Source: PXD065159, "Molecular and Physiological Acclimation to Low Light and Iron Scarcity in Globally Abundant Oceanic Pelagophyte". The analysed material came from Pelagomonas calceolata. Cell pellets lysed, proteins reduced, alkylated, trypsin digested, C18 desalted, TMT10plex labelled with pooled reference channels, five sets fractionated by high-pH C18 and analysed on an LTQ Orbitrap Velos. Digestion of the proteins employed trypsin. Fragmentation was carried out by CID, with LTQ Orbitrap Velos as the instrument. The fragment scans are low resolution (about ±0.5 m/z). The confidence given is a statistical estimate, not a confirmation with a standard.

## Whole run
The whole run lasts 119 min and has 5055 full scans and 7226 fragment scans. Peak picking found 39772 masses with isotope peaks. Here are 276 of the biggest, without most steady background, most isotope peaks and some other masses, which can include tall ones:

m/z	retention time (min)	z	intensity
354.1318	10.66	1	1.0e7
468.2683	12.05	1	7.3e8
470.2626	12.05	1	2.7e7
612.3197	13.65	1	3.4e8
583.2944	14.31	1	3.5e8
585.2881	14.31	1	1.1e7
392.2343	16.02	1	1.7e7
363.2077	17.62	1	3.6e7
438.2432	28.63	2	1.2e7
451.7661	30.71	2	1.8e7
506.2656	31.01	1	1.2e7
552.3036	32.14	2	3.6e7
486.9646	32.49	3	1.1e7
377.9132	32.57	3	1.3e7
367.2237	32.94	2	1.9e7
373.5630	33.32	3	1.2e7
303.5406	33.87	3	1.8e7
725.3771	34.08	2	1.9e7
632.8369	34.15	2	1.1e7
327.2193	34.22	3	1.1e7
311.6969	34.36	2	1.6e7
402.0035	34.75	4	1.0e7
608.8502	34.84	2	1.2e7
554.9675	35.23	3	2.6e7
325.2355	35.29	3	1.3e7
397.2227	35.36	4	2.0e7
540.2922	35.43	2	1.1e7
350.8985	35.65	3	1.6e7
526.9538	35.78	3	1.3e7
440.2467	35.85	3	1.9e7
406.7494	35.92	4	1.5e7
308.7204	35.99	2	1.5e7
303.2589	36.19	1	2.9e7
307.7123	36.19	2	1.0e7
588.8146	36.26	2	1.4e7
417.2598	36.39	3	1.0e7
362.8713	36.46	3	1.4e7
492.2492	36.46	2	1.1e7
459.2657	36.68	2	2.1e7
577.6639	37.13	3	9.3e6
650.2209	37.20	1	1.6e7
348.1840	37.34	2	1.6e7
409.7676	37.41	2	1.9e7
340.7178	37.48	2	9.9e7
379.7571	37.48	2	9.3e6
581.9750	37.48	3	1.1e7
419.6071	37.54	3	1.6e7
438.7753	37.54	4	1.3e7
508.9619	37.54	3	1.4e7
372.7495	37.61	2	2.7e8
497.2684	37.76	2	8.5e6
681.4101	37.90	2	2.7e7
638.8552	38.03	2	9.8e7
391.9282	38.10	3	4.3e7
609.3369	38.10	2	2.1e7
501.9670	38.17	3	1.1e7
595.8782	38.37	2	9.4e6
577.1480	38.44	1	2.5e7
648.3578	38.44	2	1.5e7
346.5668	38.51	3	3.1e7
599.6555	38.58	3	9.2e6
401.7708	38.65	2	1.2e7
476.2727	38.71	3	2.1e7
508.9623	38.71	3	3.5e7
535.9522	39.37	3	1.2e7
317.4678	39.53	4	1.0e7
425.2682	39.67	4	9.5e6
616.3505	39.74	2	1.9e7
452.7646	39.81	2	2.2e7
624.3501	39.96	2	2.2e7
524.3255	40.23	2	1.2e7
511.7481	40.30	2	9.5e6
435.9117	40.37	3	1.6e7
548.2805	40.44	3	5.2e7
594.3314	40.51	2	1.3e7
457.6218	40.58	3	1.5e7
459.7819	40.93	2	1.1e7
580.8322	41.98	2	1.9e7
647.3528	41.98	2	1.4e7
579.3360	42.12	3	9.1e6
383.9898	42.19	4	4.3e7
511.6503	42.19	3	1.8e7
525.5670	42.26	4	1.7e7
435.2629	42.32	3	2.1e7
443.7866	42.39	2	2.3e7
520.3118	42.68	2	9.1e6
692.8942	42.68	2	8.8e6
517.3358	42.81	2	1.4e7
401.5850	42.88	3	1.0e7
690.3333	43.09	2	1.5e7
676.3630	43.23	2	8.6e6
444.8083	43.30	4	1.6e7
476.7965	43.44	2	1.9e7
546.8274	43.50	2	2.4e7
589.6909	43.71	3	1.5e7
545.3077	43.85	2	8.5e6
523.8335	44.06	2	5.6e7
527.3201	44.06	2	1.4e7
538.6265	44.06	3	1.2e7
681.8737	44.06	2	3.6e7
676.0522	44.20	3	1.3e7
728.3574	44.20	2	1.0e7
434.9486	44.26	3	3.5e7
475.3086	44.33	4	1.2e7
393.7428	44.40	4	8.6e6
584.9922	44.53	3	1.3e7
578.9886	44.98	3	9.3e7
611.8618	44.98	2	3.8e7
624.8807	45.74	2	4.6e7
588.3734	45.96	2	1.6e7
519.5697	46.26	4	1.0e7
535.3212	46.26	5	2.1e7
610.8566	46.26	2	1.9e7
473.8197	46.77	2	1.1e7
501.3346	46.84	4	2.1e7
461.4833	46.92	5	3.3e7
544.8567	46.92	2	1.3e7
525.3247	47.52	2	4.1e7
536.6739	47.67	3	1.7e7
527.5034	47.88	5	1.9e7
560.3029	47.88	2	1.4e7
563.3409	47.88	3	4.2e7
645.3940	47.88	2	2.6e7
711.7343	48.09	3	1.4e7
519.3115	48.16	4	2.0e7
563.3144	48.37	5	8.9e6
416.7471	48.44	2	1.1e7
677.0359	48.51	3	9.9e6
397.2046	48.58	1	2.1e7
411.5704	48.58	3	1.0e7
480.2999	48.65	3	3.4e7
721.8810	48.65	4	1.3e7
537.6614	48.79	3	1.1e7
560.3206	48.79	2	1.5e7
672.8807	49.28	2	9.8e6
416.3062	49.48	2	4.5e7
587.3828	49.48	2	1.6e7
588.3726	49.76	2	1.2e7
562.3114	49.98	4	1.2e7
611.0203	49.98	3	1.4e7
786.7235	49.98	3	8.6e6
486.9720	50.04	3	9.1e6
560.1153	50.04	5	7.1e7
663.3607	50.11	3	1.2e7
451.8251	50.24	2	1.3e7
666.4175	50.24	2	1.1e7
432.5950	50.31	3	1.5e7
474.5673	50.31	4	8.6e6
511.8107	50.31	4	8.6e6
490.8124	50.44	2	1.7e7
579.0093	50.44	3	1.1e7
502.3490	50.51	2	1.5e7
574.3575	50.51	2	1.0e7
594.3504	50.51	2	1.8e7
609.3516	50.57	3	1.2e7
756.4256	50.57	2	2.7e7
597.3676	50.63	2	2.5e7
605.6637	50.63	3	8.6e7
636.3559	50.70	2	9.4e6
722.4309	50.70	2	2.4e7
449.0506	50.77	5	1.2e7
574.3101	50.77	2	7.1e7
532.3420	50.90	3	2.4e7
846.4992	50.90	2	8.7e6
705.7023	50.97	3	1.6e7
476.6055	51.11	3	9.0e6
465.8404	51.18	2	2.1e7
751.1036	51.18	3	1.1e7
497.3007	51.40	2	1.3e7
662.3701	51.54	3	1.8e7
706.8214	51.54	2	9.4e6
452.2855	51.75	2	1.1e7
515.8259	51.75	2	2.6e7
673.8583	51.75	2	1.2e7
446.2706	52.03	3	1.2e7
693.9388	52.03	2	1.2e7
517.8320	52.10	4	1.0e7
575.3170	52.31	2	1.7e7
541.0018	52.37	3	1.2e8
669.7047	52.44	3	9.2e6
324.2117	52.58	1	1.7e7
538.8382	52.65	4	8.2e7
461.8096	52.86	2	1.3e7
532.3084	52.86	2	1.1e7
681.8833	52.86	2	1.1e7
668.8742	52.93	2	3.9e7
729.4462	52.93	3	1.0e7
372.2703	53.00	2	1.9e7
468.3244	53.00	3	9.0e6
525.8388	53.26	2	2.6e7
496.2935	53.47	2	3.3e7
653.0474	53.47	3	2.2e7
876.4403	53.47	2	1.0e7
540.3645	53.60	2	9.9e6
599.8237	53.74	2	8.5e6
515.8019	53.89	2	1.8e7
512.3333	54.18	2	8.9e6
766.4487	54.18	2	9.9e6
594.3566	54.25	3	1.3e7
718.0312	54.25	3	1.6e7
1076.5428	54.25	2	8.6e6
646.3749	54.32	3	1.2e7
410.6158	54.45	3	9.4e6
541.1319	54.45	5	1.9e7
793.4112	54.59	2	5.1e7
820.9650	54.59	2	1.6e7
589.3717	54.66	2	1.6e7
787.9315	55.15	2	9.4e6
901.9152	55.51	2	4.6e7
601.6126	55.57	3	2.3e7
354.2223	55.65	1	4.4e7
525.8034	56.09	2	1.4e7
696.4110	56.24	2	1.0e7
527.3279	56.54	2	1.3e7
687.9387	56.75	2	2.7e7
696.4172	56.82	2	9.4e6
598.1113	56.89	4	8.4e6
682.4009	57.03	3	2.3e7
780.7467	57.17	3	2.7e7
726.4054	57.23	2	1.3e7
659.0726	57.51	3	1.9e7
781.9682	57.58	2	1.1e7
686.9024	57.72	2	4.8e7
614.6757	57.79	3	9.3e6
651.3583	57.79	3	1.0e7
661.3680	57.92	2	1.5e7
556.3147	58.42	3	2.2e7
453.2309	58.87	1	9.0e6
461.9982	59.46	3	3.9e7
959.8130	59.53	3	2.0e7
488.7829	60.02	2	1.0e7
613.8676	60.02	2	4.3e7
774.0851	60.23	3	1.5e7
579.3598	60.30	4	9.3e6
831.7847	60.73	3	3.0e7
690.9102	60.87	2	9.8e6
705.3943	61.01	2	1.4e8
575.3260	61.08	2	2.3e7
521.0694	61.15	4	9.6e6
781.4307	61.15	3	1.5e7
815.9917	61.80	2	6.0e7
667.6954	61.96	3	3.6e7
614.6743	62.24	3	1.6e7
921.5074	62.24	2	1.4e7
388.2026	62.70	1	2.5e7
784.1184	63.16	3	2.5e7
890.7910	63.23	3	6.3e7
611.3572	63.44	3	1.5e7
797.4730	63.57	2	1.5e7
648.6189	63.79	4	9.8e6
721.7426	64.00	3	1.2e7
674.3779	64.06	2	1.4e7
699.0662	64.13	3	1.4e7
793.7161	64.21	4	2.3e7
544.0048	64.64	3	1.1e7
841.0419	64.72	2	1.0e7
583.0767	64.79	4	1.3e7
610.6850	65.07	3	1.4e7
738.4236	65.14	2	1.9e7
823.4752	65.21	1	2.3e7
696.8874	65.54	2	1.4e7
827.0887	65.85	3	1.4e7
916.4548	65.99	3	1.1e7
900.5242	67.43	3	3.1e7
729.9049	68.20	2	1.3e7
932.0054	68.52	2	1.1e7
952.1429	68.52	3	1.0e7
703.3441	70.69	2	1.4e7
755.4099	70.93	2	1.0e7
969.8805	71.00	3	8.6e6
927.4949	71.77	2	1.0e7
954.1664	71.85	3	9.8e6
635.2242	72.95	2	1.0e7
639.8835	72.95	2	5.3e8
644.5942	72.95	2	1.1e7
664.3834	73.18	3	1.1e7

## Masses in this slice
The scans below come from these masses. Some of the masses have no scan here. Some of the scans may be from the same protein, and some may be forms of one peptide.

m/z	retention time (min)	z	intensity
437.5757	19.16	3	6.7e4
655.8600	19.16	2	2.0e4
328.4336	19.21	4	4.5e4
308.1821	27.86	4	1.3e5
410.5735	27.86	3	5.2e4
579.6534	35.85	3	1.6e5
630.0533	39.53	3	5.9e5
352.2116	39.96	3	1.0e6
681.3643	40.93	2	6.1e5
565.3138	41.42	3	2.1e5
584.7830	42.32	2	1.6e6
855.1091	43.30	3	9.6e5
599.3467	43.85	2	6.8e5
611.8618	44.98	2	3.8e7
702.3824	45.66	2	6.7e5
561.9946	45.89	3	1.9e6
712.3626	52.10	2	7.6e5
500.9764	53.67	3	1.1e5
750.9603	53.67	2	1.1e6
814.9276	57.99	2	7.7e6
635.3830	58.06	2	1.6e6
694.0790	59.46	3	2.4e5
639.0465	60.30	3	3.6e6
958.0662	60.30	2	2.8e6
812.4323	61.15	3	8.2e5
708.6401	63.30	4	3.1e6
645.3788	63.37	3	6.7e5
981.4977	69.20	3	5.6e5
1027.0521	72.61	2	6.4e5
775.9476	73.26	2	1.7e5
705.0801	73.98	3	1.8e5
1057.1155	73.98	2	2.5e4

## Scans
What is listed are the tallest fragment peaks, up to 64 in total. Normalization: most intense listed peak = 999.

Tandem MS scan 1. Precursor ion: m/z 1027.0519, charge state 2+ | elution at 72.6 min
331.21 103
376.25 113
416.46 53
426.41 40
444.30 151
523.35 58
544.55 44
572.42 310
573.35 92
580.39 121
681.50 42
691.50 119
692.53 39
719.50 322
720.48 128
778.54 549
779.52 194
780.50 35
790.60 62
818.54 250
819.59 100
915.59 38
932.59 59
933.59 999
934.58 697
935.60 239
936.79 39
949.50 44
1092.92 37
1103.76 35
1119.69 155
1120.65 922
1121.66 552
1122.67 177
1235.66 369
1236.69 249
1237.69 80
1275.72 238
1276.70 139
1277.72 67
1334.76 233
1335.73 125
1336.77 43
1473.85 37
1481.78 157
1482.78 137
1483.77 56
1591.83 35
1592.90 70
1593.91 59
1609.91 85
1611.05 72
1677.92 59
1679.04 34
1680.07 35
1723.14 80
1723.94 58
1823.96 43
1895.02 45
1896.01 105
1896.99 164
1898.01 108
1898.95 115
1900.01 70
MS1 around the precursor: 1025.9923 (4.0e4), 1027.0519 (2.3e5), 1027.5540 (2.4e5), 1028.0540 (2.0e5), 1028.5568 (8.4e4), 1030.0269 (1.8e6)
Top candidate: unknown

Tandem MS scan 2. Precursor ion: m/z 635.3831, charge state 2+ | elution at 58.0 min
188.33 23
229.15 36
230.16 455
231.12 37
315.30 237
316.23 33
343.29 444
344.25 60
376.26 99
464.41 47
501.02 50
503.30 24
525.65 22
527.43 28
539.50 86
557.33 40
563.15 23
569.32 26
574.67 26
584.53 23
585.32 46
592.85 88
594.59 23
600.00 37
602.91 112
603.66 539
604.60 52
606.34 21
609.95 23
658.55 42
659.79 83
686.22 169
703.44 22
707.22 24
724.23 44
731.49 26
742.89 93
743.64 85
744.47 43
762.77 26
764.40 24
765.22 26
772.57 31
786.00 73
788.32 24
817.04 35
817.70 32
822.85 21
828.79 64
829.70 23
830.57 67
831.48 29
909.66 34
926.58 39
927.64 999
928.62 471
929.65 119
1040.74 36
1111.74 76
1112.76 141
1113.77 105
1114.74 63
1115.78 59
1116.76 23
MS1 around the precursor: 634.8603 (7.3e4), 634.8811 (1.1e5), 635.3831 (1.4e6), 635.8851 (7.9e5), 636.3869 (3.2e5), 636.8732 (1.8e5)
Top candidate: [+229.1629]-LPSGFYK[+229.1629]
Confidence in the match: almost certain, 99%
Could also be: none found
From: 60S ribosomal protein L32 (PECAL_2P07940, A0A8J2SJ03)
Ion assignments: y1 at 376.26 | y2 at 539.50 | y3 at 686.22 | y5 at 830.57 | y6 at 927.64 | b1 at 343.29 | b3 at 527.43 | b4 at 584.53 | b5 at 731.49 | y6-H2O at 909.66 | a1 at 315.30 | y5 isotope at 831.48 | y6 isotope at 928.62

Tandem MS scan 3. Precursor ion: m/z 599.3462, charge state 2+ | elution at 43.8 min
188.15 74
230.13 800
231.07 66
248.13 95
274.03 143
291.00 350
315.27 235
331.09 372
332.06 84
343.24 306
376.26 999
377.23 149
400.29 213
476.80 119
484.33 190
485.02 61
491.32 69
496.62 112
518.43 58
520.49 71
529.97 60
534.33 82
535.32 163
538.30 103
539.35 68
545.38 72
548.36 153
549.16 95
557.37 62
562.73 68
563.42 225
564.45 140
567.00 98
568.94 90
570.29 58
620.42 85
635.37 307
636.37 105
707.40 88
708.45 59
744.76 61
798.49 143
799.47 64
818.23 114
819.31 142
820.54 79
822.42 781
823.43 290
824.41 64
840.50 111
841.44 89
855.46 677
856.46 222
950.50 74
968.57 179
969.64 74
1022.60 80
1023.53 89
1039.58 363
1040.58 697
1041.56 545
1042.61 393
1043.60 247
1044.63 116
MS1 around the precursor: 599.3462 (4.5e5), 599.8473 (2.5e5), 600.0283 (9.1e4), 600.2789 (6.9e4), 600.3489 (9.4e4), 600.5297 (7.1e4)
Top candidate: [+229.1629]-IGYGSDK[+229.1629]
Confidence in the match: almost certain, 99%
Could also be: none found
From: 60S ribosomal protein L32 (PECAL_2P07940, A0A8J2SJ03)
Ion assignments: y1 at 376.26 | y2 at 491.32 | y4 at 635.37 | y5 at 798.49 | y6 at 855.46 | b1 at 343.24 | b2 at 400.29 | b3 at 563.42 | b4 at 620.42 | b5 at 707.40 | b6 at 822.42 | b3-H2O at 545.38 | a1 at 315.27 | a3 at 535.32 | y1 isotope at 377.23 | y4 isotope at 636.37 | y5 isotope at 799.47 | b6 isotope at 823.43 | y6 isotope at 856.46

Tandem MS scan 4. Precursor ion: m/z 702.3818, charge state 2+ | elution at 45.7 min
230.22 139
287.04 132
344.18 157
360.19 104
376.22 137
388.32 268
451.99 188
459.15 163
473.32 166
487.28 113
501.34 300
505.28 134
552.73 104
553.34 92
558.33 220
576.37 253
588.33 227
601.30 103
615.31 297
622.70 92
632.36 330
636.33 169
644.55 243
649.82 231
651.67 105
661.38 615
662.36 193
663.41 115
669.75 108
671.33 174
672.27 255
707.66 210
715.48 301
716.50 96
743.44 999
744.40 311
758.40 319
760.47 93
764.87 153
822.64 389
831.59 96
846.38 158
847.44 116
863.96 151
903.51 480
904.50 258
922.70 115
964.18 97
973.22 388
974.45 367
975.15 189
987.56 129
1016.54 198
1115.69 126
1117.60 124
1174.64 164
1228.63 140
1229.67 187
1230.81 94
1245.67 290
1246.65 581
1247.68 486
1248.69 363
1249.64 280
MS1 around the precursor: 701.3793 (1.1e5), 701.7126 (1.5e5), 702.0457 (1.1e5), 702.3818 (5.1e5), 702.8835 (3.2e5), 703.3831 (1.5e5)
Top candidate: [+229.1629]-GTLGGQPFQGGR
Confidence in the match: almost certain, 99%
Could also be: none found
From: Alpha-ketoglutarate-dependent dioxygenase AlkB-like domain-containing protein (PECAL_5P12380, A0A8J2WQN3)
Ion assignments: y6 at 661.38 | y8 at 846.38 | y9 at 903.51 | y10 at 1016.54 | y11 at 1117.60 | b2 at 388.32 | b3 at 501.34 | b4 at 558.33 | b5 at 615.31 | b6 at 743.44 | b8 at 987.56 | b9 at 1115.69 | b11 at 1229.67 | a2 at 360.19 | a3 at 473.32 | y6 isotope at 662.36 | b6 isotope at 744.40 | y9 isotope at 904.50 | b11 isotope at 1230.81

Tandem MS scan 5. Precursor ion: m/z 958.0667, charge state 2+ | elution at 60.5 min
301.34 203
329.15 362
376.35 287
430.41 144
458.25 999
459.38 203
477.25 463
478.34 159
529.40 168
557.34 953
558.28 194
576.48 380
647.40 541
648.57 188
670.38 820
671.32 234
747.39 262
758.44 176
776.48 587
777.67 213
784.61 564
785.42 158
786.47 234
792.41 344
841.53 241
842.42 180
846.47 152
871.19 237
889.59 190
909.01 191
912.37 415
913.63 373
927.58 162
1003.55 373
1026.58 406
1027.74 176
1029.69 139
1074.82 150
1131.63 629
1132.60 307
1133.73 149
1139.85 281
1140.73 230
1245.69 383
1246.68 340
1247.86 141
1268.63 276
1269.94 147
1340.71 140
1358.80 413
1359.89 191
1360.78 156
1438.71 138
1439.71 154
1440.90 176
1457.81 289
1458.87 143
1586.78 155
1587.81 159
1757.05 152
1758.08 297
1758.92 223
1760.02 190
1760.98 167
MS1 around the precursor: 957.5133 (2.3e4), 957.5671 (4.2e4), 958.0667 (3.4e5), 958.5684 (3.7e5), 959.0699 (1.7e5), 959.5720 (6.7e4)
Top candidate: [+229.1629]-VEVINGANIEAVTK[+229.1629]
Confidence in the match: almost certain, 99%
Could also be: none found
From: Thioredoxin domain-containing protein (PECAL_3P02490, A0A8J2SPR0)
Ion assignments: y1 at 376.35 | y2 at 477.25 | y3 at 576.48 | y4 at 647.40 | y5 at 776.48 | y6 at 889.59 | y7 at 1003.55 | y9 at 1131.63 | y10 at 1245.69 | y11 at 1358.80 | y12 at 1457.81 | y13 at 1586.78 | b1 at 329.15 | b2 at 458.25 | b3 at 557.34 | b4 at 670.38 | b5 at 784.61 | b6 at 841.53 | b7 at 912.37 | b8 at 1026.58 | b10 at 1268.63 | b12 at 1438.71 | y5-H2O at 758.44 | y11-H2O at 1340.71 | a1 at 301.34 | a3 at 529.40 | b2 isotope at 459.38 | y2 isotope at 478.34 | b3 isotope at 558.28 | y4 isotope at 648.57 | b4 isotope at 671.32 | y5 isotope at 777.67 | b5 isotope at 785.42 | b8 isotope at 1027.74 | y9 isotope at 1132.60 | y10 isotope at 1246.68 | y11 isotope at 1359.89 | y12 isotope at 1458.87 | y13 isotope at 1587.81

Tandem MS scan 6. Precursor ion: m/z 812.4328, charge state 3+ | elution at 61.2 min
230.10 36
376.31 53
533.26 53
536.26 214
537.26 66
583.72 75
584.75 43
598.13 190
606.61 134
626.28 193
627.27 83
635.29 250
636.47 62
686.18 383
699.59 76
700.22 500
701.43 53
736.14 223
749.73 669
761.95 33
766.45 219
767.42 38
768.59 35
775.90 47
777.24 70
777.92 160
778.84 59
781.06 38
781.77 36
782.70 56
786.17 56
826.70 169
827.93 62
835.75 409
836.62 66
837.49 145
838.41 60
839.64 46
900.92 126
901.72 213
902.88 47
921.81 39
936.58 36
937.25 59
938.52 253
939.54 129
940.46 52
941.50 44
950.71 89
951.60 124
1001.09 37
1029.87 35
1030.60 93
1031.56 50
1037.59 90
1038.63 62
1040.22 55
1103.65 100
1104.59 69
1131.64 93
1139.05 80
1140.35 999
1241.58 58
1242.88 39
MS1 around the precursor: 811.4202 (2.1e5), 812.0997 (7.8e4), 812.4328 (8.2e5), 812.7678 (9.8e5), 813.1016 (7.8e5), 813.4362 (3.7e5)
Top candidate: [+229.1629]-FGC[+57.0215]K[+229.1629]NEGFVTAMVC[+57.0215]K[+229.1629]
Confidence in the match: almost certain, 99%
Could also be: none found
From: Flavin-containing monooxygenase (PECAL_2P16160, A0A8J2SBC1)
Ion assignments: y1 at 376.31 | y2 at 536.26 | y3 at 635.29 | y4 at 766.45 | y5 at 837.49 | y6 at 938.52 | y7 at 1037.59 | y9 at 1241.58 | y10 2+ at 686.18 | b4 at 951.60 | b6 2+ at 598.13 | b7 2+ at 626.28 | b8 2+ at 700.22 | b9 2+ at 749.73 | b11 2+ at 835.75 | b12 2+ at 900.92 | b13 2+ at 950.71 | b11-H2O 2+ at 826.70 | y2 isotope at 537.26 | y3 isotope at 636.47 | y4 isotope at 767.42 | y5 isotope at 838.41 | y6 isotope at 939.54 | y7 isotope at 1038.63

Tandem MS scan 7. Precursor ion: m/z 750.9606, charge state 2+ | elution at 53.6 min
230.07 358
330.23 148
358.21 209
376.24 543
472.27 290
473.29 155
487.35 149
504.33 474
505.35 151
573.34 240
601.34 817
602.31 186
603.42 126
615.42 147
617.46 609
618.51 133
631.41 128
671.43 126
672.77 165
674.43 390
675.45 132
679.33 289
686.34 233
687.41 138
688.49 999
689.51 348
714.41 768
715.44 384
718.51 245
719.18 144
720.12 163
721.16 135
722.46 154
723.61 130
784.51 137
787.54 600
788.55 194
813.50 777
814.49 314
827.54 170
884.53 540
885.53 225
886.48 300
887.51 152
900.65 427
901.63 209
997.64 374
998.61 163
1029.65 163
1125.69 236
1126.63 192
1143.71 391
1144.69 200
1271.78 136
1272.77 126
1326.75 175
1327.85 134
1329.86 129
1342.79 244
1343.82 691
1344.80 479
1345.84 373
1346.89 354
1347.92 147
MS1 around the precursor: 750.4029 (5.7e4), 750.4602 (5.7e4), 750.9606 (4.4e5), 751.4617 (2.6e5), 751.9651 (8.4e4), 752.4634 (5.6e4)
Top candidate: [+229.1629]-QNELVALQK[+229.1629]
Confidence in the match: almost certain, 99%
Could also be: none found
From: Uncharacterized protein (PCAL00307_LOCUS7017, A0A6S8T890)
Ion assignments: y1 at 376.24 | y2 at 504.33 | y3 at 617.46 | y4 at 688.49 | y5 at 787.54 | y6 at 900.65 | y7 at 1029.65 | y8 at 1143.71 | b1 at 358.21 | b2 at 472.27 | b3 at 601.34 | b4 at 714.41 | b5 at 813.50 | b6 at 884.53 | b7 at 997.64 | b8 at 1125.69 | y2-NH3 at 487.35 | y4-NH3 at 671.43 | a1 at 330.23 | a3 at 573.34 | y2 isotope at 505.35 | b3 isotope at 602.31 | y3 isotope at 618.51 | y4 isotope at 689.51 | b4 isotope at 715.44 | y5 isotope at 788.55 | b5 isotope at 814.49 | b6 isotope at 885.53 | y6 isotope at 901.63 | b7 isotope at 998.61 | b8 isotope at 1126.63 | y8 isotope at 1144.69

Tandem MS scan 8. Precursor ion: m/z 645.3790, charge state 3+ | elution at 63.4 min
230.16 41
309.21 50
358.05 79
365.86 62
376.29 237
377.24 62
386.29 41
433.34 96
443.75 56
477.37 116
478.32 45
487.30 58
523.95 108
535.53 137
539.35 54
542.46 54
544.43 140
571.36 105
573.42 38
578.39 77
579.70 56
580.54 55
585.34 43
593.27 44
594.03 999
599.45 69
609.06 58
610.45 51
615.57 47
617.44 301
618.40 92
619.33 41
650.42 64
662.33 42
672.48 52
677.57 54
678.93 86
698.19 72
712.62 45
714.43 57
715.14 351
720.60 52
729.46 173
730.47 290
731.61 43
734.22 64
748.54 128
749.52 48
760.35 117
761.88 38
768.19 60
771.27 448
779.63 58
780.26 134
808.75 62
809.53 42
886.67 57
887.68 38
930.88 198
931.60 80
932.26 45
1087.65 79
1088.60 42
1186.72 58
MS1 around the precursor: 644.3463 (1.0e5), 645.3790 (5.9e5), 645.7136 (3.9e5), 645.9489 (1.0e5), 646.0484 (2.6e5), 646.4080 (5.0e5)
Top candidate: [+229.1629]-LVETVDSNVLGTTK[+229.1629]
Confidence in the match: almost certain, 99%
Could also be: none found
From: Gfo/Idh/MocA-like oxidoreductase N-terminal domain-containing protein (PECAL_3P16000, A0A8J2SEZ9)
Ion assignments: y1 at 376.29 | y2 at 477.37 | y3 at 578.39 | y5 at 748.54 | b3 at 571.36 | b4 at 672.48 | b6 at 886.67 | b7 2+ at 487.30 | b8 at 1087.65 | b8 2+ at 544.43 | b9 at 1186.72 | b9 2+ at 594.03 | b10 2+ at 650.42 | b11 2+ at 678.93 | b12 2+ at 729.46 | b13 2+ at 780.26 | y4-H2O at 617.44 | y5-H2O at 730.47 | b8-H2O 2+ at 535.53 | b13-H2O 2+ at 771.27 | y1 isotope at 377.24 | y5-H2O isotope at 731.61 | y5 isotope at 749.52 | b6 isotope at 887.68 | b8 isotope at 1088.60

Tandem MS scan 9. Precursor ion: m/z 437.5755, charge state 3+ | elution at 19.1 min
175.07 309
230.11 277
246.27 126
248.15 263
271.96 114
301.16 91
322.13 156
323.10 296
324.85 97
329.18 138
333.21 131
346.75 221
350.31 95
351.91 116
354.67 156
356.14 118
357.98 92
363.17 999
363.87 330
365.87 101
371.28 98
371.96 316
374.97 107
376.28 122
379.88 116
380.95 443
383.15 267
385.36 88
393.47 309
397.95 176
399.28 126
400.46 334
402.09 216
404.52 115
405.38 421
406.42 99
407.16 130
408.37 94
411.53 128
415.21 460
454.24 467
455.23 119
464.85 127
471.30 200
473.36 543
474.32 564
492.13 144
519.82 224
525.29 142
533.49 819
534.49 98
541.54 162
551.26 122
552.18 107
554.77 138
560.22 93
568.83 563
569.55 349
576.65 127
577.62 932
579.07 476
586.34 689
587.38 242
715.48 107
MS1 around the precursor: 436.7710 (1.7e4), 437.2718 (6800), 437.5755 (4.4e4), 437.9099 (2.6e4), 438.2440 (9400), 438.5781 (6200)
Top candidate: [+229.1629]-VAADRDAHAR
Confidence in the match: almost certain, 99%
Could also be: none found
From: Uncharacterized protein (PCAL00307_LOCUS5889, A0A7S3ZQ83)
Ion assignments: y1 at 175.07 | y2 at 246.27 | y3 at 383.15 | y4 at 454.24 | y6 2+ at 363.17 | b1 at 329.18 | b2 at 400.46 | b3 at 471.30 | b4 at 586.34 | b5 2+ at 371.96 | b7 2+ at 464.85 | b8 2+ at 533.49 | b9 2+ at 568.83 | a1 at 301.16 | y4 isotope at 455.23 | b4 isotope at 587.38

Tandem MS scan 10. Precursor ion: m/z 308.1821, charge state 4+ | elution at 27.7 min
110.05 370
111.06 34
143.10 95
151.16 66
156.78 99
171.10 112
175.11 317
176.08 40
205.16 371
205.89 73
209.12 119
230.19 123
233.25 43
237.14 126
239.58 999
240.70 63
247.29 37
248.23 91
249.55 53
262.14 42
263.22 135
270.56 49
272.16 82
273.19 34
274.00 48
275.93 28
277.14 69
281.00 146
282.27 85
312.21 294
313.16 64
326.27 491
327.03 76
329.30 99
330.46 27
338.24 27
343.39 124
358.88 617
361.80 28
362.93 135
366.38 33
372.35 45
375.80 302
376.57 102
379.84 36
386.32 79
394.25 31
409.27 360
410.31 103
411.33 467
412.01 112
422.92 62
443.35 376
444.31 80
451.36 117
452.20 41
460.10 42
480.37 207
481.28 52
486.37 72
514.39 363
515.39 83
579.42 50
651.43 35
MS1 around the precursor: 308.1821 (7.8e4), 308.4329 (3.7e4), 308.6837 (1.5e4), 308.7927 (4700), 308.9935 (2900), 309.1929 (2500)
Top candidate: [+229.1629]-VGGAHVAPHR
Confidence in the match: almost certain, 99%
Could also be: none found
From: Flavin-containing monooxygenase (PECAL_2P16160, A0A8J2SBC1)
Ion assignments: y1 at 175.11 | y2 at 312.21 | y2 2+ at 156.78 | y3 at 409.27 | y3 2+ at 205.16 | y4 at 480.37 | y5 at 579.42 | y6 2+ at 358.88 | y6 3+ at 239.58 | y7 2+ at 394.25 | y7 3+ at 263.22 | y8 2+ at 422.92 | b1 at 329.30 | b2 at 386.32 | b3 at 443.35 | b4 at 514.39 | b5 at 651.43 | b5 2+ at 326.27 | b6 2+ at 375.80 | b7 2+ at 411.33 | H immonium at 110.05 | y3 isotope at 410.31 | b3 isotope at 444.31 | y4 isotope at 481.28 | b4 isotope at 515.39

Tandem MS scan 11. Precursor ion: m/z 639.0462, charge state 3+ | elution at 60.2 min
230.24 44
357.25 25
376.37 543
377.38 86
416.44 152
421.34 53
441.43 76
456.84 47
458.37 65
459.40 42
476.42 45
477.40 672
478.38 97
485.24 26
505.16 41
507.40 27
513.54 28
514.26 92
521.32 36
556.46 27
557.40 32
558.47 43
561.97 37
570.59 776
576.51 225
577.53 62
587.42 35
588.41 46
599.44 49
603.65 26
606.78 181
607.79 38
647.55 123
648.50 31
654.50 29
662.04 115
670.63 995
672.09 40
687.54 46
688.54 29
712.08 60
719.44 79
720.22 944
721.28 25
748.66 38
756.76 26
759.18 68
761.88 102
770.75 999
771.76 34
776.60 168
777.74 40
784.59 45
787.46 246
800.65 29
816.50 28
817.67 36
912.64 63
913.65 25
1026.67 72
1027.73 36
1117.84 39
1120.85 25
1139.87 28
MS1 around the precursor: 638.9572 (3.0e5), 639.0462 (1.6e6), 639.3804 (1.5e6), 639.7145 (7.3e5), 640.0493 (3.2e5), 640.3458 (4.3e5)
Same neutral mass as scan 5, in a different charge state and at about the same time. Shared peaks include that scan's b5, b7, b8, y1, y2, y3, y4 and y5.
Top candidate: [+229.1629]-VEVINGANIEAVTK[+229.1629]
Confidence in the match: almost certain, 99%
Could also be: none found
From: Thioredoxin domain-containing protein (PECAL_3P02490, A0A8J2SPR0)
Ion assignments: y1 at 376.37 | y2 at 477.40 | y3 at 576.51 | y4 at 647.55 | y5 at 776.60 | b2 at 458.37 | b3 at 557.40 | b5 at 784.59 | b7 at 912.64 | b7 2+ at 456.84 | b8 at 1026.67 | b8 2+ at 514.26 | b9 at 1139.87 | b9 2+ at 570.59 | b12 2+ at 720.22 | b13 2+ at 770.75 | y3-H2O at 558.47 | b11 2+ or b4 at 670.63 | b13-H2O 2+ or b13-NH3 2+ at 761.88 | y1 isotope at 377.38 | y2 isotope at 478.38 | y3 isotope at 577.53 | y4 isotope at 648.50 | y5 isotope at 777.74 | b7 isotope at 913.65 | b8 isotope at 1027.73

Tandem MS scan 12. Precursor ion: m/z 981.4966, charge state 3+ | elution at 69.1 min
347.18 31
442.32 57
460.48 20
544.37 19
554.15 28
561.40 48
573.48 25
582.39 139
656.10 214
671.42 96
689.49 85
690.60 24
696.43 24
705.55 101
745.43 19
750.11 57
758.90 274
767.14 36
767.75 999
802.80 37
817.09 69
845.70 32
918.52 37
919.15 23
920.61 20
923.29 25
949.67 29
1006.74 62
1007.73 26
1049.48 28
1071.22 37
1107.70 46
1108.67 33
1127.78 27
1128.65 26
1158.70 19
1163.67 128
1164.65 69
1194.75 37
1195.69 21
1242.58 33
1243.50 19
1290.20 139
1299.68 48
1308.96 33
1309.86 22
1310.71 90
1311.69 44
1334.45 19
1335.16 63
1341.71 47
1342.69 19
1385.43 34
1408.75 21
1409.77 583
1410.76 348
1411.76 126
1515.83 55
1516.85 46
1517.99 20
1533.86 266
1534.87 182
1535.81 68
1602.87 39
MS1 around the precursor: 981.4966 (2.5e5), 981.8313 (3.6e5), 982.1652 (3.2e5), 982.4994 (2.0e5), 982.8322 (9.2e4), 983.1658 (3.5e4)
Top candidate: [+229.1629]-LVSM[+15.9949]DEEGGFVPQNSTGFIQTLATR
Confidence in the match: almost certain, 99%
Could also be: none found
From: argininosuccinate synthase (PECAL_5P06610, A0A8J2X5I8)
Ion assignments: y3 at 347.18 | y4 at 460.48 | y5 at 561.40 | y6 at 689.49 | y8 at 949.67 | y9 at 1006.74 | y10 at 1107.70 | y11 at 1194.75 | y14 at 1533.86 | y14 2+ at 767.75 | y15 2+ at 817.09 | y17 2+ at 919.15 | b6 at 920.61 | b7 at 1049.48 | b9 at 1163.67 | b9 2+ at 582.39 | b10 at 1310.71 | b10 2+ at 656.10 | b11 at 1409.77 | b11 2+ at 705.55 | b15 2+ at 918.52 | b18 2+ at 1071.22 | b19 2+ at 1127.78 | y6-H2O at 671.42 | y14-H2O at 1515.83 | y14-NH3 2+ or y14-H2O 2+ at 758.90 | y6 isotope at 690.60 | y9 isotope at 1007.73 | y10 isotope at 1108.67 | b9 isotope at 1164.65 | y11 isotope at 1195.69 | b10 isotope at 1311.69 | b11 isotope at 1410.76 | y14 isotope at 1534.87

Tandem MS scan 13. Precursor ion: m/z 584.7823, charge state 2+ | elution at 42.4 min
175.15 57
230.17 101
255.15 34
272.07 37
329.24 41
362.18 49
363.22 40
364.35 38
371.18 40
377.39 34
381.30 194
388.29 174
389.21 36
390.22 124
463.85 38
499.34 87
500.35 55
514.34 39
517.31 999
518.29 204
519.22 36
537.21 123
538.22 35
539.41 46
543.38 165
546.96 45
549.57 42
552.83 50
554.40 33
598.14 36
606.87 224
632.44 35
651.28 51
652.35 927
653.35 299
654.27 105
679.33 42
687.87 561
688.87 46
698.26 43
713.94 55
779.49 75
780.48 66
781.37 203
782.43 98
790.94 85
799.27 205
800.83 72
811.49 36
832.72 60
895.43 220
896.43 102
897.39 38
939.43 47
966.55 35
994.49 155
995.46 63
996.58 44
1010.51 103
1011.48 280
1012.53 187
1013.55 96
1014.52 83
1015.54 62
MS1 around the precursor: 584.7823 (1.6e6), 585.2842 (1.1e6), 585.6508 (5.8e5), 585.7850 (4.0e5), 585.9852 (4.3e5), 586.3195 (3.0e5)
Top candidate: [+229.1629]-C[+57.0215]FDENVR
Confidence in the match: almost certain, 99%
Could also be: none found
From: Flavin-containing monooxygenase (PECAL_2P16160, A0A8J2SBC1)
Ion assignments: y1 at 175.15 | y3 at 388.29 | y4 at 517.31 | y5 at 632.44 | y6 at 779.49 | b1 at 390.22 | b2 at 537.21 | b3 at 652.35 | b4 at 781.37 | b5 at 895.43 | b6 at 994.49 | y3-NH3 at 371.18 | y4-H2O at 499.34 | y6-H2O 2+ at 381.30 | a1 at 362.18 | y3 isotope at 389.21 | y4 isotope at 518.29 | b2 isotope at 538.22 | b3 isotope at 653.35 | b4 isotope at 782.43 | b5 isotope at 896.43 | b6 isotope at 995.46

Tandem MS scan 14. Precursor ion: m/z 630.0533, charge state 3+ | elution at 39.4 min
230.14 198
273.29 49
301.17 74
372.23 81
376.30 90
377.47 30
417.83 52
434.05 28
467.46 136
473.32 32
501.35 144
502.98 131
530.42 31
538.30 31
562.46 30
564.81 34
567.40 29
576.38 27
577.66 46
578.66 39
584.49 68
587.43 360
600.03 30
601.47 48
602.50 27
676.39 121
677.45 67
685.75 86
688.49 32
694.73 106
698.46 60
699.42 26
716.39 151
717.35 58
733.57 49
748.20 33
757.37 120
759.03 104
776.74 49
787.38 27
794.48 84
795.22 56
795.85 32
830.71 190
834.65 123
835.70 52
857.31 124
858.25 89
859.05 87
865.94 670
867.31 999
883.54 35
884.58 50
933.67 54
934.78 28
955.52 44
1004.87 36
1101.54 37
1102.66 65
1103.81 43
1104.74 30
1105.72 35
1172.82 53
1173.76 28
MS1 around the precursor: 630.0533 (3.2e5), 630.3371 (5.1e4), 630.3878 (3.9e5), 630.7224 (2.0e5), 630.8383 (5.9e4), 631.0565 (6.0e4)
Top candidate: [+229.1629]-AAEQSPAAVTK[+229.1629]K[+229.1629]
Confidence in the match: almost certain, 99%
Could also be: none found
From: BRCT domain-containing protein (PCAL00307_LOCUS10149, A0A7S3ZUV3)
Ion assignments: y1 at 376.30 | y2 at 733.57 | y3 at 834.65 | y3 2+ at 417.83 | y4 at 933.67 | y4 2+ at 467.46 | y5 2+ at 502.98 | y6 2+ at 538.30 | y7 at 1172.82 | y9 2+ at 694.73 | y10 2+ at 759.03 | y11 2+ at 794.48 | b1 at 301.17 | b2 at 372.23 | b3 at 501.35 | b5 at 716.39 | b7 at 884.58 | b8 at 955.52 | b11 2+ at 757.37 | b5-H2O at 698.46 | a1 at 273.29 | a3 at 473.32 | y1 isotope at 377.47 | b5 isotope at 717.35 | y3 isotope at 835.70 | y4 isotope at 934.78 | y7 isotope at 1173.76

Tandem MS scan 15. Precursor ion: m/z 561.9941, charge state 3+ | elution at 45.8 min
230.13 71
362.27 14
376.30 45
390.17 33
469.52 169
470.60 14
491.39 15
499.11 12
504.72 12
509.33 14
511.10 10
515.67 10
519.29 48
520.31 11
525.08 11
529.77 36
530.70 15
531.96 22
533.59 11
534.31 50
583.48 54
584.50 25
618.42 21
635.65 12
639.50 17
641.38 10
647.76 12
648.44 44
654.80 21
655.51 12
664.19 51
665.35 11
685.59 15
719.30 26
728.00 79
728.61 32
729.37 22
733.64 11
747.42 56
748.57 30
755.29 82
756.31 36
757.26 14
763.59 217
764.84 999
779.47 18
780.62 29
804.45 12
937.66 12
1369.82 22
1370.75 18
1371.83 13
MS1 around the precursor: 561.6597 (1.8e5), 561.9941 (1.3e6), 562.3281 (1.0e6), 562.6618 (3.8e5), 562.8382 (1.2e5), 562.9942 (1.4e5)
Top candidate: [+229.1629]-C[+57.0215]EVEGFK[+229.1629]K[+229.1629]
Confidence in the match: almost certain, 99%
Could also be: none found
From: Flavin-containing monooxygenase (PECAL_2P16160, A0A8J2SBC1)
Ion assignments: y1 at 376.30 | y4 at 937.66 | y4 2+ at 469.52 | y5 2+ at 534.31 | y6 2+ at 583.48 | b1 at 390.17 | b2 at 519.29 | b3 at 618.42 | b4 at 747.42 | b5 at 804.45 | b7 2+ at 654.80 | b2 isotope at 520.31 | b4 isotope at 748.57

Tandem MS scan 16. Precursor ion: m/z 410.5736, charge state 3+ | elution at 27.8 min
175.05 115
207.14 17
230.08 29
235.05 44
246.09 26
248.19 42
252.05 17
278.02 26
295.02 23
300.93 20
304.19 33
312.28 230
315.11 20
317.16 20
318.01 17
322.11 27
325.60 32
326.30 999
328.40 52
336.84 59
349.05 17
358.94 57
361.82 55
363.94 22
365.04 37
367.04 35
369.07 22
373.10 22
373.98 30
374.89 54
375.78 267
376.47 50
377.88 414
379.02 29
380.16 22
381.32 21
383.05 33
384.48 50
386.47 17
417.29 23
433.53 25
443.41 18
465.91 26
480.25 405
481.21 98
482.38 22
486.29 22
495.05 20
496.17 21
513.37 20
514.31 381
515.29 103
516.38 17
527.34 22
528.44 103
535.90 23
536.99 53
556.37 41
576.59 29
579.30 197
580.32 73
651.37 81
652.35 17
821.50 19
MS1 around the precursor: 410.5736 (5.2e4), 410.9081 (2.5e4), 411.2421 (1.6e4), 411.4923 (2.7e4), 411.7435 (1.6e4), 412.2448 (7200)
Same neutral mass as scan 10, at another charge and at about the same time. The peaks in common include that scan's b4, b5, b5 2+, b6 2+, y1, y2, y4 and y5.
Top candidate: [+229.1629]-VGGAHVAPHR
Confidence in the match: almost certain, 99%
Could also be: none found
From: Flavin-containing monooxygenase (PECAL_2P16160, A0A8J2SBC1)
Ion assignments: y1 at 175.05 | y2 at 312.28 | y4 at 480.25 | y5 at 579.30 | b4 at 514.31 | b5 at 651.37 | b5 2+ at 326.30 | b6 2+ at 375.78 | b7 at 821.50 | b9 2+ at 528.44 | y4 isotope at 481.21 | b4 isotope at 515.29 | y5 isotope at 580.32 | b5 isotope at 652.35

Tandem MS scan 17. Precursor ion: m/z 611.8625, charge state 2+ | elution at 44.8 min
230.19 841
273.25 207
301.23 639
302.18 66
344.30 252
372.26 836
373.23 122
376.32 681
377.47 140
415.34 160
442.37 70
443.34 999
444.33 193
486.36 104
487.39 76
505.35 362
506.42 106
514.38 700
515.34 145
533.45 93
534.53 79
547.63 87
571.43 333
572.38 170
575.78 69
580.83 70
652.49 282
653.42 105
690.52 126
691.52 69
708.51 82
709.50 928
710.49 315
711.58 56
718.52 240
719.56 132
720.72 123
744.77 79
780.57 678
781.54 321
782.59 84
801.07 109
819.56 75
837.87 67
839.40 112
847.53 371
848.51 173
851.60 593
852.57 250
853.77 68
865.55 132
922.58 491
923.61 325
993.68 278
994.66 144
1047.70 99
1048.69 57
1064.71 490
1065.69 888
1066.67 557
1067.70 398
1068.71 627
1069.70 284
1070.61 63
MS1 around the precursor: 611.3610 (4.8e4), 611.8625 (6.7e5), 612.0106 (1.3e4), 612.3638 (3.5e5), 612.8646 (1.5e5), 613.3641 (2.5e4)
Top candidate: [+229.1629]-AAAAGFEK[+229.1629]
Confidence in the match: almost certain, 99%
Could also be: none found
From: Photosystem II CP43 reaction center protein (PCAL00307_LOCUS15663, A0A7S4A0M5)
Ion assignments: y1 at 376.32 | y2 at 505.35 | y3 at 652.49 | y4 at 709.50 | y5 at 780.57 | y6 at 851.60 | y7 at 922.58 | b1 at 301.23 | b2 at 372.26 | b3 at 443.34 | b4 at 514.38 | b5 at 571.43 | b6 at 718.52 | b7 at 847.53 | a1 at 273.25 | a2 at 344.30 | a3 at 415.34 | a4 at 486.36 | a6 at 690.52 | a7 at 819.56 | b2 isotope at 373.23 | y1 isotope at 377.47 | b3 isotope at 444.33 | y2 isotope at 506.42 | b4 isotope at 515.34 | y3 isotope at 653.42 | y4 isotope at 710.49 | b6 isotope at 719.56 | y5 isotope at 781.54 | b7 isotope at 848.51 | y6 isotope at 852.57 | y7 isotope at 923.61

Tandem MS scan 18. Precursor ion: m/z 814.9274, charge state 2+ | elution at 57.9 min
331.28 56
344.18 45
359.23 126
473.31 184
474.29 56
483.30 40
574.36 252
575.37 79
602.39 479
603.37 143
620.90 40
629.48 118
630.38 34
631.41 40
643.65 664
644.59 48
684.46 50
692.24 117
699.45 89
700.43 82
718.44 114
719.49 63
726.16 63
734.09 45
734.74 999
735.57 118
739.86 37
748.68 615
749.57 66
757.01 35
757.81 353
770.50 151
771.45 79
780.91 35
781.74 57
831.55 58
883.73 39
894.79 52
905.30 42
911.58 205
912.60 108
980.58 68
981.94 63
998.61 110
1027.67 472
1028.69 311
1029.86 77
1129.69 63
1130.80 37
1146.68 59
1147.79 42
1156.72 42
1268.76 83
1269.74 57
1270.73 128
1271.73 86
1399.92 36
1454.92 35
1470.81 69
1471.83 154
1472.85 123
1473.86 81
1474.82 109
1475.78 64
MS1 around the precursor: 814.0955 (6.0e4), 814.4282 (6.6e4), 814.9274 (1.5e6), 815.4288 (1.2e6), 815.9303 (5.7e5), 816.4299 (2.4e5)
Top candidate: [+229.1629]-ENEPVLSMRPID
Confidence in the match: almost certain, 99%
Could also be: none found
From: Photosystem II CP43 reaction center protein (PCAL00307_LOCUS15663, A0A7S4A0M5)
Ion assignments: y3 at 344.18 | y5 at 631.41 | y6 at 718.44 | y7 at 831.55 | y9 at 1027.67 | y10 at 1156.72 | y11 at 1270.73 | b1 at 359.23 | b2 at 473.31 | b3 at 602.39 | b4 at 699.45 | b6 at 911.58 | b7 at 998.61 | b8 at 1129.69 | b9 2+ at 643.65 | b10 2+ at 692.24 | b11 2+ at 748.68 | y4-NH3 at 483.30 | b7-H2O at 980.58 | b9-NH3 at 1268.76 | a1 at 331.28 | a3 at 574.36 | a5 at 770.50 | b2 isotope at 474.29 | b3 isotope at 603.37 | y6 isotope at 719.49 | y9 isotope at 1028.69 | b8 isotope at 1130.80 | b9-NH3 isotope at 1269.74 | y11 isotope at 1271.73

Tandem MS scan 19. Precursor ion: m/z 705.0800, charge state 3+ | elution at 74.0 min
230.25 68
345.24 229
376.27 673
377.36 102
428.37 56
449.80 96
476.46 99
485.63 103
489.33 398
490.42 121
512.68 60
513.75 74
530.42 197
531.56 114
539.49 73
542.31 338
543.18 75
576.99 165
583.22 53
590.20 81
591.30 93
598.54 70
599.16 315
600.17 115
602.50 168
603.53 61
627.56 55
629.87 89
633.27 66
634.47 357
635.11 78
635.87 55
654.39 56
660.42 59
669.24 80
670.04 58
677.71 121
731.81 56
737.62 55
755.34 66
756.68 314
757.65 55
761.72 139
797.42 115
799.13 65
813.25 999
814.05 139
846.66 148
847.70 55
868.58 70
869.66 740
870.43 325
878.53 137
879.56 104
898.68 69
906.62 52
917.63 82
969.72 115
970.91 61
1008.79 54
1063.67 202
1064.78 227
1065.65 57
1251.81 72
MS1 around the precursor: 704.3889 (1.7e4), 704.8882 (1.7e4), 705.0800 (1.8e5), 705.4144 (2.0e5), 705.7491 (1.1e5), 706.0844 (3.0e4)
Top candidate: [+229.1629]-VVAGAAEAAGGLADELLK[+229.1629]
Confidence in the match: almost certain, 99%
Could also be: none found
From: Uncharacterized protein (PECAL_2P17530, A0A8J2WWJ8)
Ion assignments: y1 at 376.27 | y2 at 489.33 | y3 at 602.50 | y5 at 846.66 | y6 at 917.63 | b2 at 428.37 | b5 at 627.56 | b8 at 898.68 | b8 2+ at 449.80 | b9 at 969.72 | b9 2+ at 485.63 | b10 2+ at 513.75 | b11 2+ at 542.31 | b12 2+ at 599.16 | b13 2+ at 634.47 | b15 2+ at 756.68 | b16 2+ at 813.25 | b17 2+ at 869.66 | y15-H2O 2+ at 799.13 | b9-H2O 2+ at 476.46 | y1 isotope at 377.36 | y2 isotope at 490.42 | y3 isotope at 603.53 | y5 isotope at 847.70 | b9 isotope at 970.91

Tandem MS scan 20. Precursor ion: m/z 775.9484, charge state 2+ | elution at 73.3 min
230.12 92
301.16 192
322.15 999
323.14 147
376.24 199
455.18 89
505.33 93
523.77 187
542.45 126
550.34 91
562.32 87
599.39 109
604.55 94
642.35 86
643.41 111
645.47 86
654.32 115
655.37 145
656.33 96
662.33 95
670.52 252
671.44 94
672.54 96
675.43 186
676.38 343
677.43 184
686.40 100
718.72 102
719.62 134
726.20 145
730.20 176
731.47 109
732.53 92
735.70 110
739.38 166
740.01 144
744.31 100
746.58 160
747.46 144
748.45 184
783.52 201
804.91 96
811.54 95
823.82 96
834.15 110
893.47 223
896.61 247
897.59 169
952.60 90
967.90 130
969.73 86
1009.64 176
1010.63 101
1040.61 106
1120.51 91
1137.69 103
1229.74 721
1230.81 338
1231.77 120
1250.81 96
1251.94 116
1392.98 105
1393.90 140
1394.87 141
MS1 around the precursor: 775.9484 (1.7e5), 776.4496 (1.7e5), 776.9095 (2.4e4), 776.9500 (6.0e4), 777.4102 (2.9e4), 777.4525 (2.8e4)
Top candidate: [+229.1629]-ALQGALLAFDFR
Confidence in the match: almost certain, 99%
Could also be: none found
From: Translin (PCAL00307_LOCUS18766, A0A7S4EC85)
Ion assignments: y2 at 322.15 | y5 at 655.37 | y8 at 952.60 | y9 at 1009.64 | y9 2+ at 505.33 | y10 at 1137.69 | y11 at 1250.81 | b1 at 301.16 | b3 at 542.45 | b4 at 599.39 | b5 at 670.52 | b6 at 783.52 | b7 at 896.61 | b10 at 1229.74 | a5 at 642.35 | b5 isotope at 671.44 | b7 isotope at 897.59 | y9 isotope at 1010.63 | b10 isotope at 1230.81

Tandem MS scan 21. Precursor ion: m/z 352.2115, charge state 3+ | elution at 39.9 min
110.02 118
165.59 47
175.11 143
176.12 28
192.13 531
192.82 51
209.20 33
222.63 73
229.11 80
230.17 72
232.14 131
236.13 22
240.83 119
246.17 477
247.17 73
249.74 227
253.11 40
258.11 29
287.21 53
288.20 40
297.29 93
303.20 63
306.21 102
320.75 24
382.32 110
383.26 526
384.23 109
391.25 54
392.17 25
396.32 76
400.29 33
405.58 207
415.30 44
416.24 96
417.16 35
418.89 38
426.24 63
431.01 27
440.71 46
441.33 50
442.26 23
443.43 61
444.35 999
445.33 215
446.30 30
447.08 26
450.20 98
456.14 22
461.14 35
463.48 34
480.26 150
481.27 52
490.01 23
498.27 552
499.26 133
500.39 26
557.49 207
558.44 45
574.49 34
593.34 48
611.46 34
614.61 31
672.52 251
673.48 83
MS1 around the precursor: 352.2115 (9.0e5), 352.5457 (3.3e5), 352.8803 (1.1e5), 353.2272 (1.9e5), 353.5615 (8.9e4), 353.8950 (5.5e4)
Top candidate: [+229.1629]-TLLDHAR
Confidence in the match: almost certain, 98%
Could also be: none found
From: Gfo/Idh/MocA-like oxidoreductase N-terminal domain-containing protein (PECAL_3P16000, A0A8J2SEZ9)
Ion assignments: y1 at 175.11 | y2 at 246.17 | y3 at 383.26 | y3 2+ at 192.13 | y4 at 498.27 | y4 2+ at 249.74 | y5 at 611.46 | y5 2+ at 306.21 | b2 at 444.35 | b3 at 557.49 | b4 at 672.52 | b5 2+ at 405.58 | y2-NH3 at 229.11 | y4-H2O at 480.26 | y4-H2O 2+ at 240.83 | y5-H2O 2+ at 297.29 | H immonium at 110.02 | y3 isotope at 384.23 | b2 isotope at 445.33 | y4 isotope at 499.26 | b3 isotope at 558.44 | b4 isotope at 673.48

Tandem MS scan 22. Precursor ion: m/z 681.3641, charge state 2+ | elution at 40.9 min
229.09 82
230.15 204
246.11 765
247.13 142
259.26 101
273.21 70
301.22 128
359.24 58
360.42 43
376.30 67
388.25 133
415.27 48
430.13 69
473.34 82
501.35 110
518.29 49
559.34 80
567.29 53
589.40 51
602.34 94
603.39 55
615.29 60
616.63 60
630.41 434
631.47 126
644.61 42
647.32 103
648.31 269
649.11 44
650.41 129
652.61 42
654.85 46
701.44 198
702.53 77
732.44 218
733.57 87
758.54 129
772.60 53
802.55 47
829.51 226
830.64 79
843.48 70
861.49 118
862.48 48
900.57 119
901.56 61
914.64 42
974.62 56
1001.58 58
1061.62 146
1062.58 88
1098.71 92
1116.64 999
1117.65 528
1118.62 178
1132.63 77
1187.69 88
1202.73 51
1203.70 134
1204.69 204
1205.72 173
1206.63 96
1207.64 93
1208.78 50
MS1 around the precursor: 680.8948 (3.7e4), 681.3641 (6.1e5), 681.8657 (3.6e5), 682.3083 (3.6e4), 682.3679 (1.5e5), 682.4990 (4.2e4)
Top candidate: [+229.1629]-ASLEAGAATDAR
Confidence in the match: almost certain, 99%
Could also be: none found
From: WW domain-containing protein (PECAL_2P14990, A0A8J2SEP8)
Ion assignments: y2 at 246.11 | y8 at 732.44 | y9 at 861.49 | y10 at 974.62 | y11 at 1061.62 | b1 at 301.22 | b2 at 388.25 | b3 at 501.35 | b4 at 630.41 | b5 at 701.44 | b6 at 758.54 | b7 at 829.51 | b8 at 900.57 | b9 at 1001.58 | b10 at 1116.64 | b11 at 1187.69 | y2-NH3 at 229.09 | y9-H2O at 843.48 | a1 at 273.21 | a3 at 473.34 | a4 at 602.34 | b4 isotope at 631.47 | b5 isotope at 702.53 | y8 isotope at 733.57 | b7 isotope at 830.64 | y9 isotope at 862.48 | b8 isotope at 901.56 | y11 isotope at 1062.58 | b10 isotope at 1117.65

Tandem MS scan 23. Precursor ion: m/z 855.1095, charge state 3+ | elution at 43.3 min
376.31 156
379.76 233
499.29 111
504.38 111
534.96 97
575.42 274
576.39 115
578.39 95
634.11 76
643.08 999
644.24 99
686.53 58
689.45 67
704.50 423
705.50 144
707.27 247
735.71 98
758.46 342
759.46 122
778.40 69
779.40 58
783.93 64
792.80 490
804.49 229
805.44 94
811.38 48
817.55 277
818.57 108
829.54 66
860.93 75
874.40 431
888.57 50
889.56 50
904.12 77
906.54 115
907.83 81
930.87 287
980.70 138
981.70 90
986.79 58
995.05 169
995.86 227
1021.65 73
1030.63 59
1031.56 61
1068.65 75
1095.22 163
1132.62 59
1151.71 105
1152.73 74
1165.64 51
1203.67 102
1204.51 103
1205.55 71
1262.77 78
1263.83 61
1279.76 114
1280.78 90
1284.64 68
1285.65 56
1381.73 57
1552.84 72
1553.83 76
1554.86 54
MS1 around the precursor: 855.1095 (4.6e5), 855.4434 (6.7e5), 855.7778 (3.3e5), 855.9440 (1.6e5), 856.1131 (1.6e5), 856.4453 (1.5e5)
Top candidate: [+229.1629]-GRAEDAPAATDQGNYIEAQK[+229.1629]
Confidence in the match: almost certain, 99%
Could also be: none found
From: Uncharacterized protein (PECAL_2P17530, A0A8J2WWJ8)
Ion assignments: y1 at 376.31 | y2 at 504.38 | y3 at 575.42 | y4 at 704.50 | y5 at 817.55 | y6 at 980.70 | y8 at 1151.71 | y9 at 1279.76 | b5 at 758.46 | b5 2+ at 379.76 | b6 at 829.54 | b8 2+ at 499.29 | b9 at 1068.65 | b9 2+ at 534.96 | b11 at 1284.64 | b11 2+ at 643.08 | b12 2+ at 707.27 | b13 2+ at 735.71 | b14 2+ at 792.80 | b15 2+ at 874.40 | b16 2+ at 930.87 | b17 2+ at 995.05 | b18 2+ at 1030.63 | y4-H2O at 686.53 | y9-NH3 at 1262.77 | b6-H2O at 811.38 | b18-H2O 2+ at 1021.65 | y3 isotope at 576.39 | y4 isotope at 705.50 | b5 isotope at 759.46 | y5 isotope at 818.57 | y6 isotope at 981.70 | y8 isotope at 1152.73 | y9-NH3 isotope at 1263.83 | y9 isotope at 1280.78 | b11 isotope at 1285.65

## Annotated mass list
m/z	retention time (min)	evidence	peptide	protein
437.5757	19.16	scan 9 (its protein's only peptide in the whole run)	[+229.1629]-VAADRDAHAR	Uncharacterized protein (A0A7S3ZQ83) (rests on one peptide)
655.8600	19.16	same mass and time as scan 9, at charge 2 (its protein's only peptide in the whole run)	[+229.1629]-VAADRDAHAR	Uncharacterized protein (A0A7S3ZQ83) (rests on one peptide)
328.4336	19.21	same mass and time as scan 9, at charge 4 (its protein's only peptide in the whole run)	[+229.1629]-VAADRDAHAR	Uncharacterized protein (A0A7S3ZQ83) (rests on one peptide)
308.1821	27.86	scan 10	[+229.1629]-VGGAHVAPHR	Flavin-containing monooxygenase (A0A8J2SBC1)
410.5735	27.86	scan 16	[+229.1629]-VGGAHVAPHR	Flavin-containing monooxygenase (A0A8J2SBC1)
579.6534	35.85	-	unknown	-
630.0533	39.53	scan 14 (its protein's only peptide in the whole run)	[+229.1629]-AAEQSPAAVTK[+229.1629]K[+229.1629]	BRCT domain-containing protein (A0A7S3ZUV3) (rests on one peptide)
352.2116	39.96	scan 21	[+229.1629]-TLLDHAR	Gfo/Idh/MocA-like oxidoreductase N-terminal domain-containing protein (A0A8J2SEZ9)
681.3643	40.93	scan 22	[+229.1629]-ASLEAGAATDAR	WW domain-containing protein (A0A8J2SEP8)
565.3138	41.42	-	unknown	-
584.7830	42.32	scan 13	[+229.1629]-C[+57.0215]FDENVR	Flavin-containing monooxygenase (A0A8J2SBC1)
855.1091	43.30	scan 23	[+229.1629]-GRAEDAPAATDQGNYIEAQK[+229.1629]	Uncharacterized protein (A0A8J2WWJ8)
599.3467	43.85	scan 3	[+229.1629]-IGYGSDK[+229.1629]	60S ribosomal protein L32 (A0A8J2SJ03)
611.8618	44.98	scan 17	[+229.1629]-AAAAGFEK[+229.1629]	Photosystem II CP43 reaction center protein (A0A7S4A0M5)
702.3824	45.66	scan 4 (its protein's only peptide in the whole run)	[+229.1629]-GTLGGQPFQGGR	Alpha-ketoglutarate-dependent dioxygenase AlkB-like domain-containing protein (A0A8J2WQN3) (rests on one peptide)
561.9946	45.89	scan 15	[+229.1629]-C[+57.0215]EVEGFK[+229.1629]K[+229.1629]	Flavin-containing monooxygenase (A0A8J2SBC1)
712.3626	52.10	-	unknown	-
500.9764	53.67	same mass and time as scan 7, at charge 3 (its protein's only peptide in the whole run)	[+229.1629]-QNELVALQK[+229.1629]	Uncharacterized protein (A0A6S8T890) (rests on one peptide)
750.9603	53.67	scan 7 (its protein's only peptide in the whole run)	[+229.1629]-QNELVALQK[+229.1629]	Uncharacterized protein (A0A6S8T890) (rests on one peptide)
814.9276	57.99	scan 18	[+229.1629]-ENEPVLSMRPID	Photosystem II CP43 reaction center protein (A0A7S4A0M5)
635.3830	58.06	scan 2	[+229.1629]-LPSGFYK[+229.1629]	60S ribosomal protein L32 (A0A8J2SJ03)
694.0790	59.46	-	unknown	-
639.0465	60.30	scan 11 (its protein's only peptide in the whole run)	[+229.1629]-VEVINGANIEAVTK[+229.1629]	Thioredoxin domain-containing protein (A0A8J2SPR0) (rests on one peptide)
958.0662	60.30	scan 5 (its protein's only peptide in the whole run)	[+229.1629]-VEVINGANIEAVTK[+229.1629]	Thioredoxin domain-containing protein (A0A8J2SPR0) (rests on one peptide)
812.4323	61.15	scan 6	[+229.1629]-FGC[+57.0215]K[+229.1629]NEGFVTAMVC[+57.0215]K[+229.1629]	Flavin-containing monooxygenase (A0A8J2SBC1)
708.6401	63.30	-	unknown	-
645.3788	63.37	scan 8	[+229.1629]-LVETVDSNVLGTTK[+229.1629]	Gfo/Idh/MocA-like oxidoreductase N-terminal domain-containing protein (A0A8J2SEZ9)
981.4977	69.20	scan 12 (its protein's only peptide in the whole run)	[+229.1629]-LVSM[+15.9949]DEEGGFVPQNSTGFIQTLATR	argininosuccinate synthase (A0A8J2X5I8) (rests on one peptide)
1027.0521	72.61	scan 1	unknown	-
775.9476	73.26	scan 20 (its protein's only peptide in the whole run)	[+229.1629]-ALQGALLAFDFR	Translin (A0A7S4EC85) (rests on one peptide)
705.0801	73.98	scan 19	[+229.1629]-VVAGAAEAAGGLADELLK[+229.1629]	Uncharacterized protein (A0A8J2WWJ8)
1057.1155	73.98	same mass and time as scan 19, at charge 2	[+229.1629]-VVAGAAEAAGGLADELLK[+229.1629]	Uncharacterized protein (A0A8J2WWJ8)

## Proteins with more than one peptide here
- Scans 2 and 3: 2 peptides of 60S ribosomal protein L32 (PECAL_2P07940, A0A8J2SJ03). These scans cover residues 59-65 and 71-77 of its 135 residues.
- Scans 6, 10, 13, 15 and 16: 4 peptides of Flavin-containing monooxygenase (PECAL_2P16160, A0A8J2SBC1). These scans cover residues 45-51, 134-143, 175-182 and 372-386 of its 635 residues.
- Scans 8 and 21: 2 peptides of Gfo/Idh/MocA-like oxidoreductase N-terminal domain-containing protein (PECAL_3P16000, A0A8J2SEZ9). These scans cover residues 2-8 and 182-195 of its 424 residues.
- Scans 17 and 18: 2 peptides of Photosystem II CP43 reaction center protein (PCAL00307_LOCUS15663, A0A7S4A0M5). These scans cover residues 446-453 and 458-469 of its 469 residues.
- Scans 19 and 23: 2 peptides of Uncharacterized protein (PECAL_2P17530, A0A8J2WWJ8). These scans cover residues 97-114 and 209-228 of its 300 residues.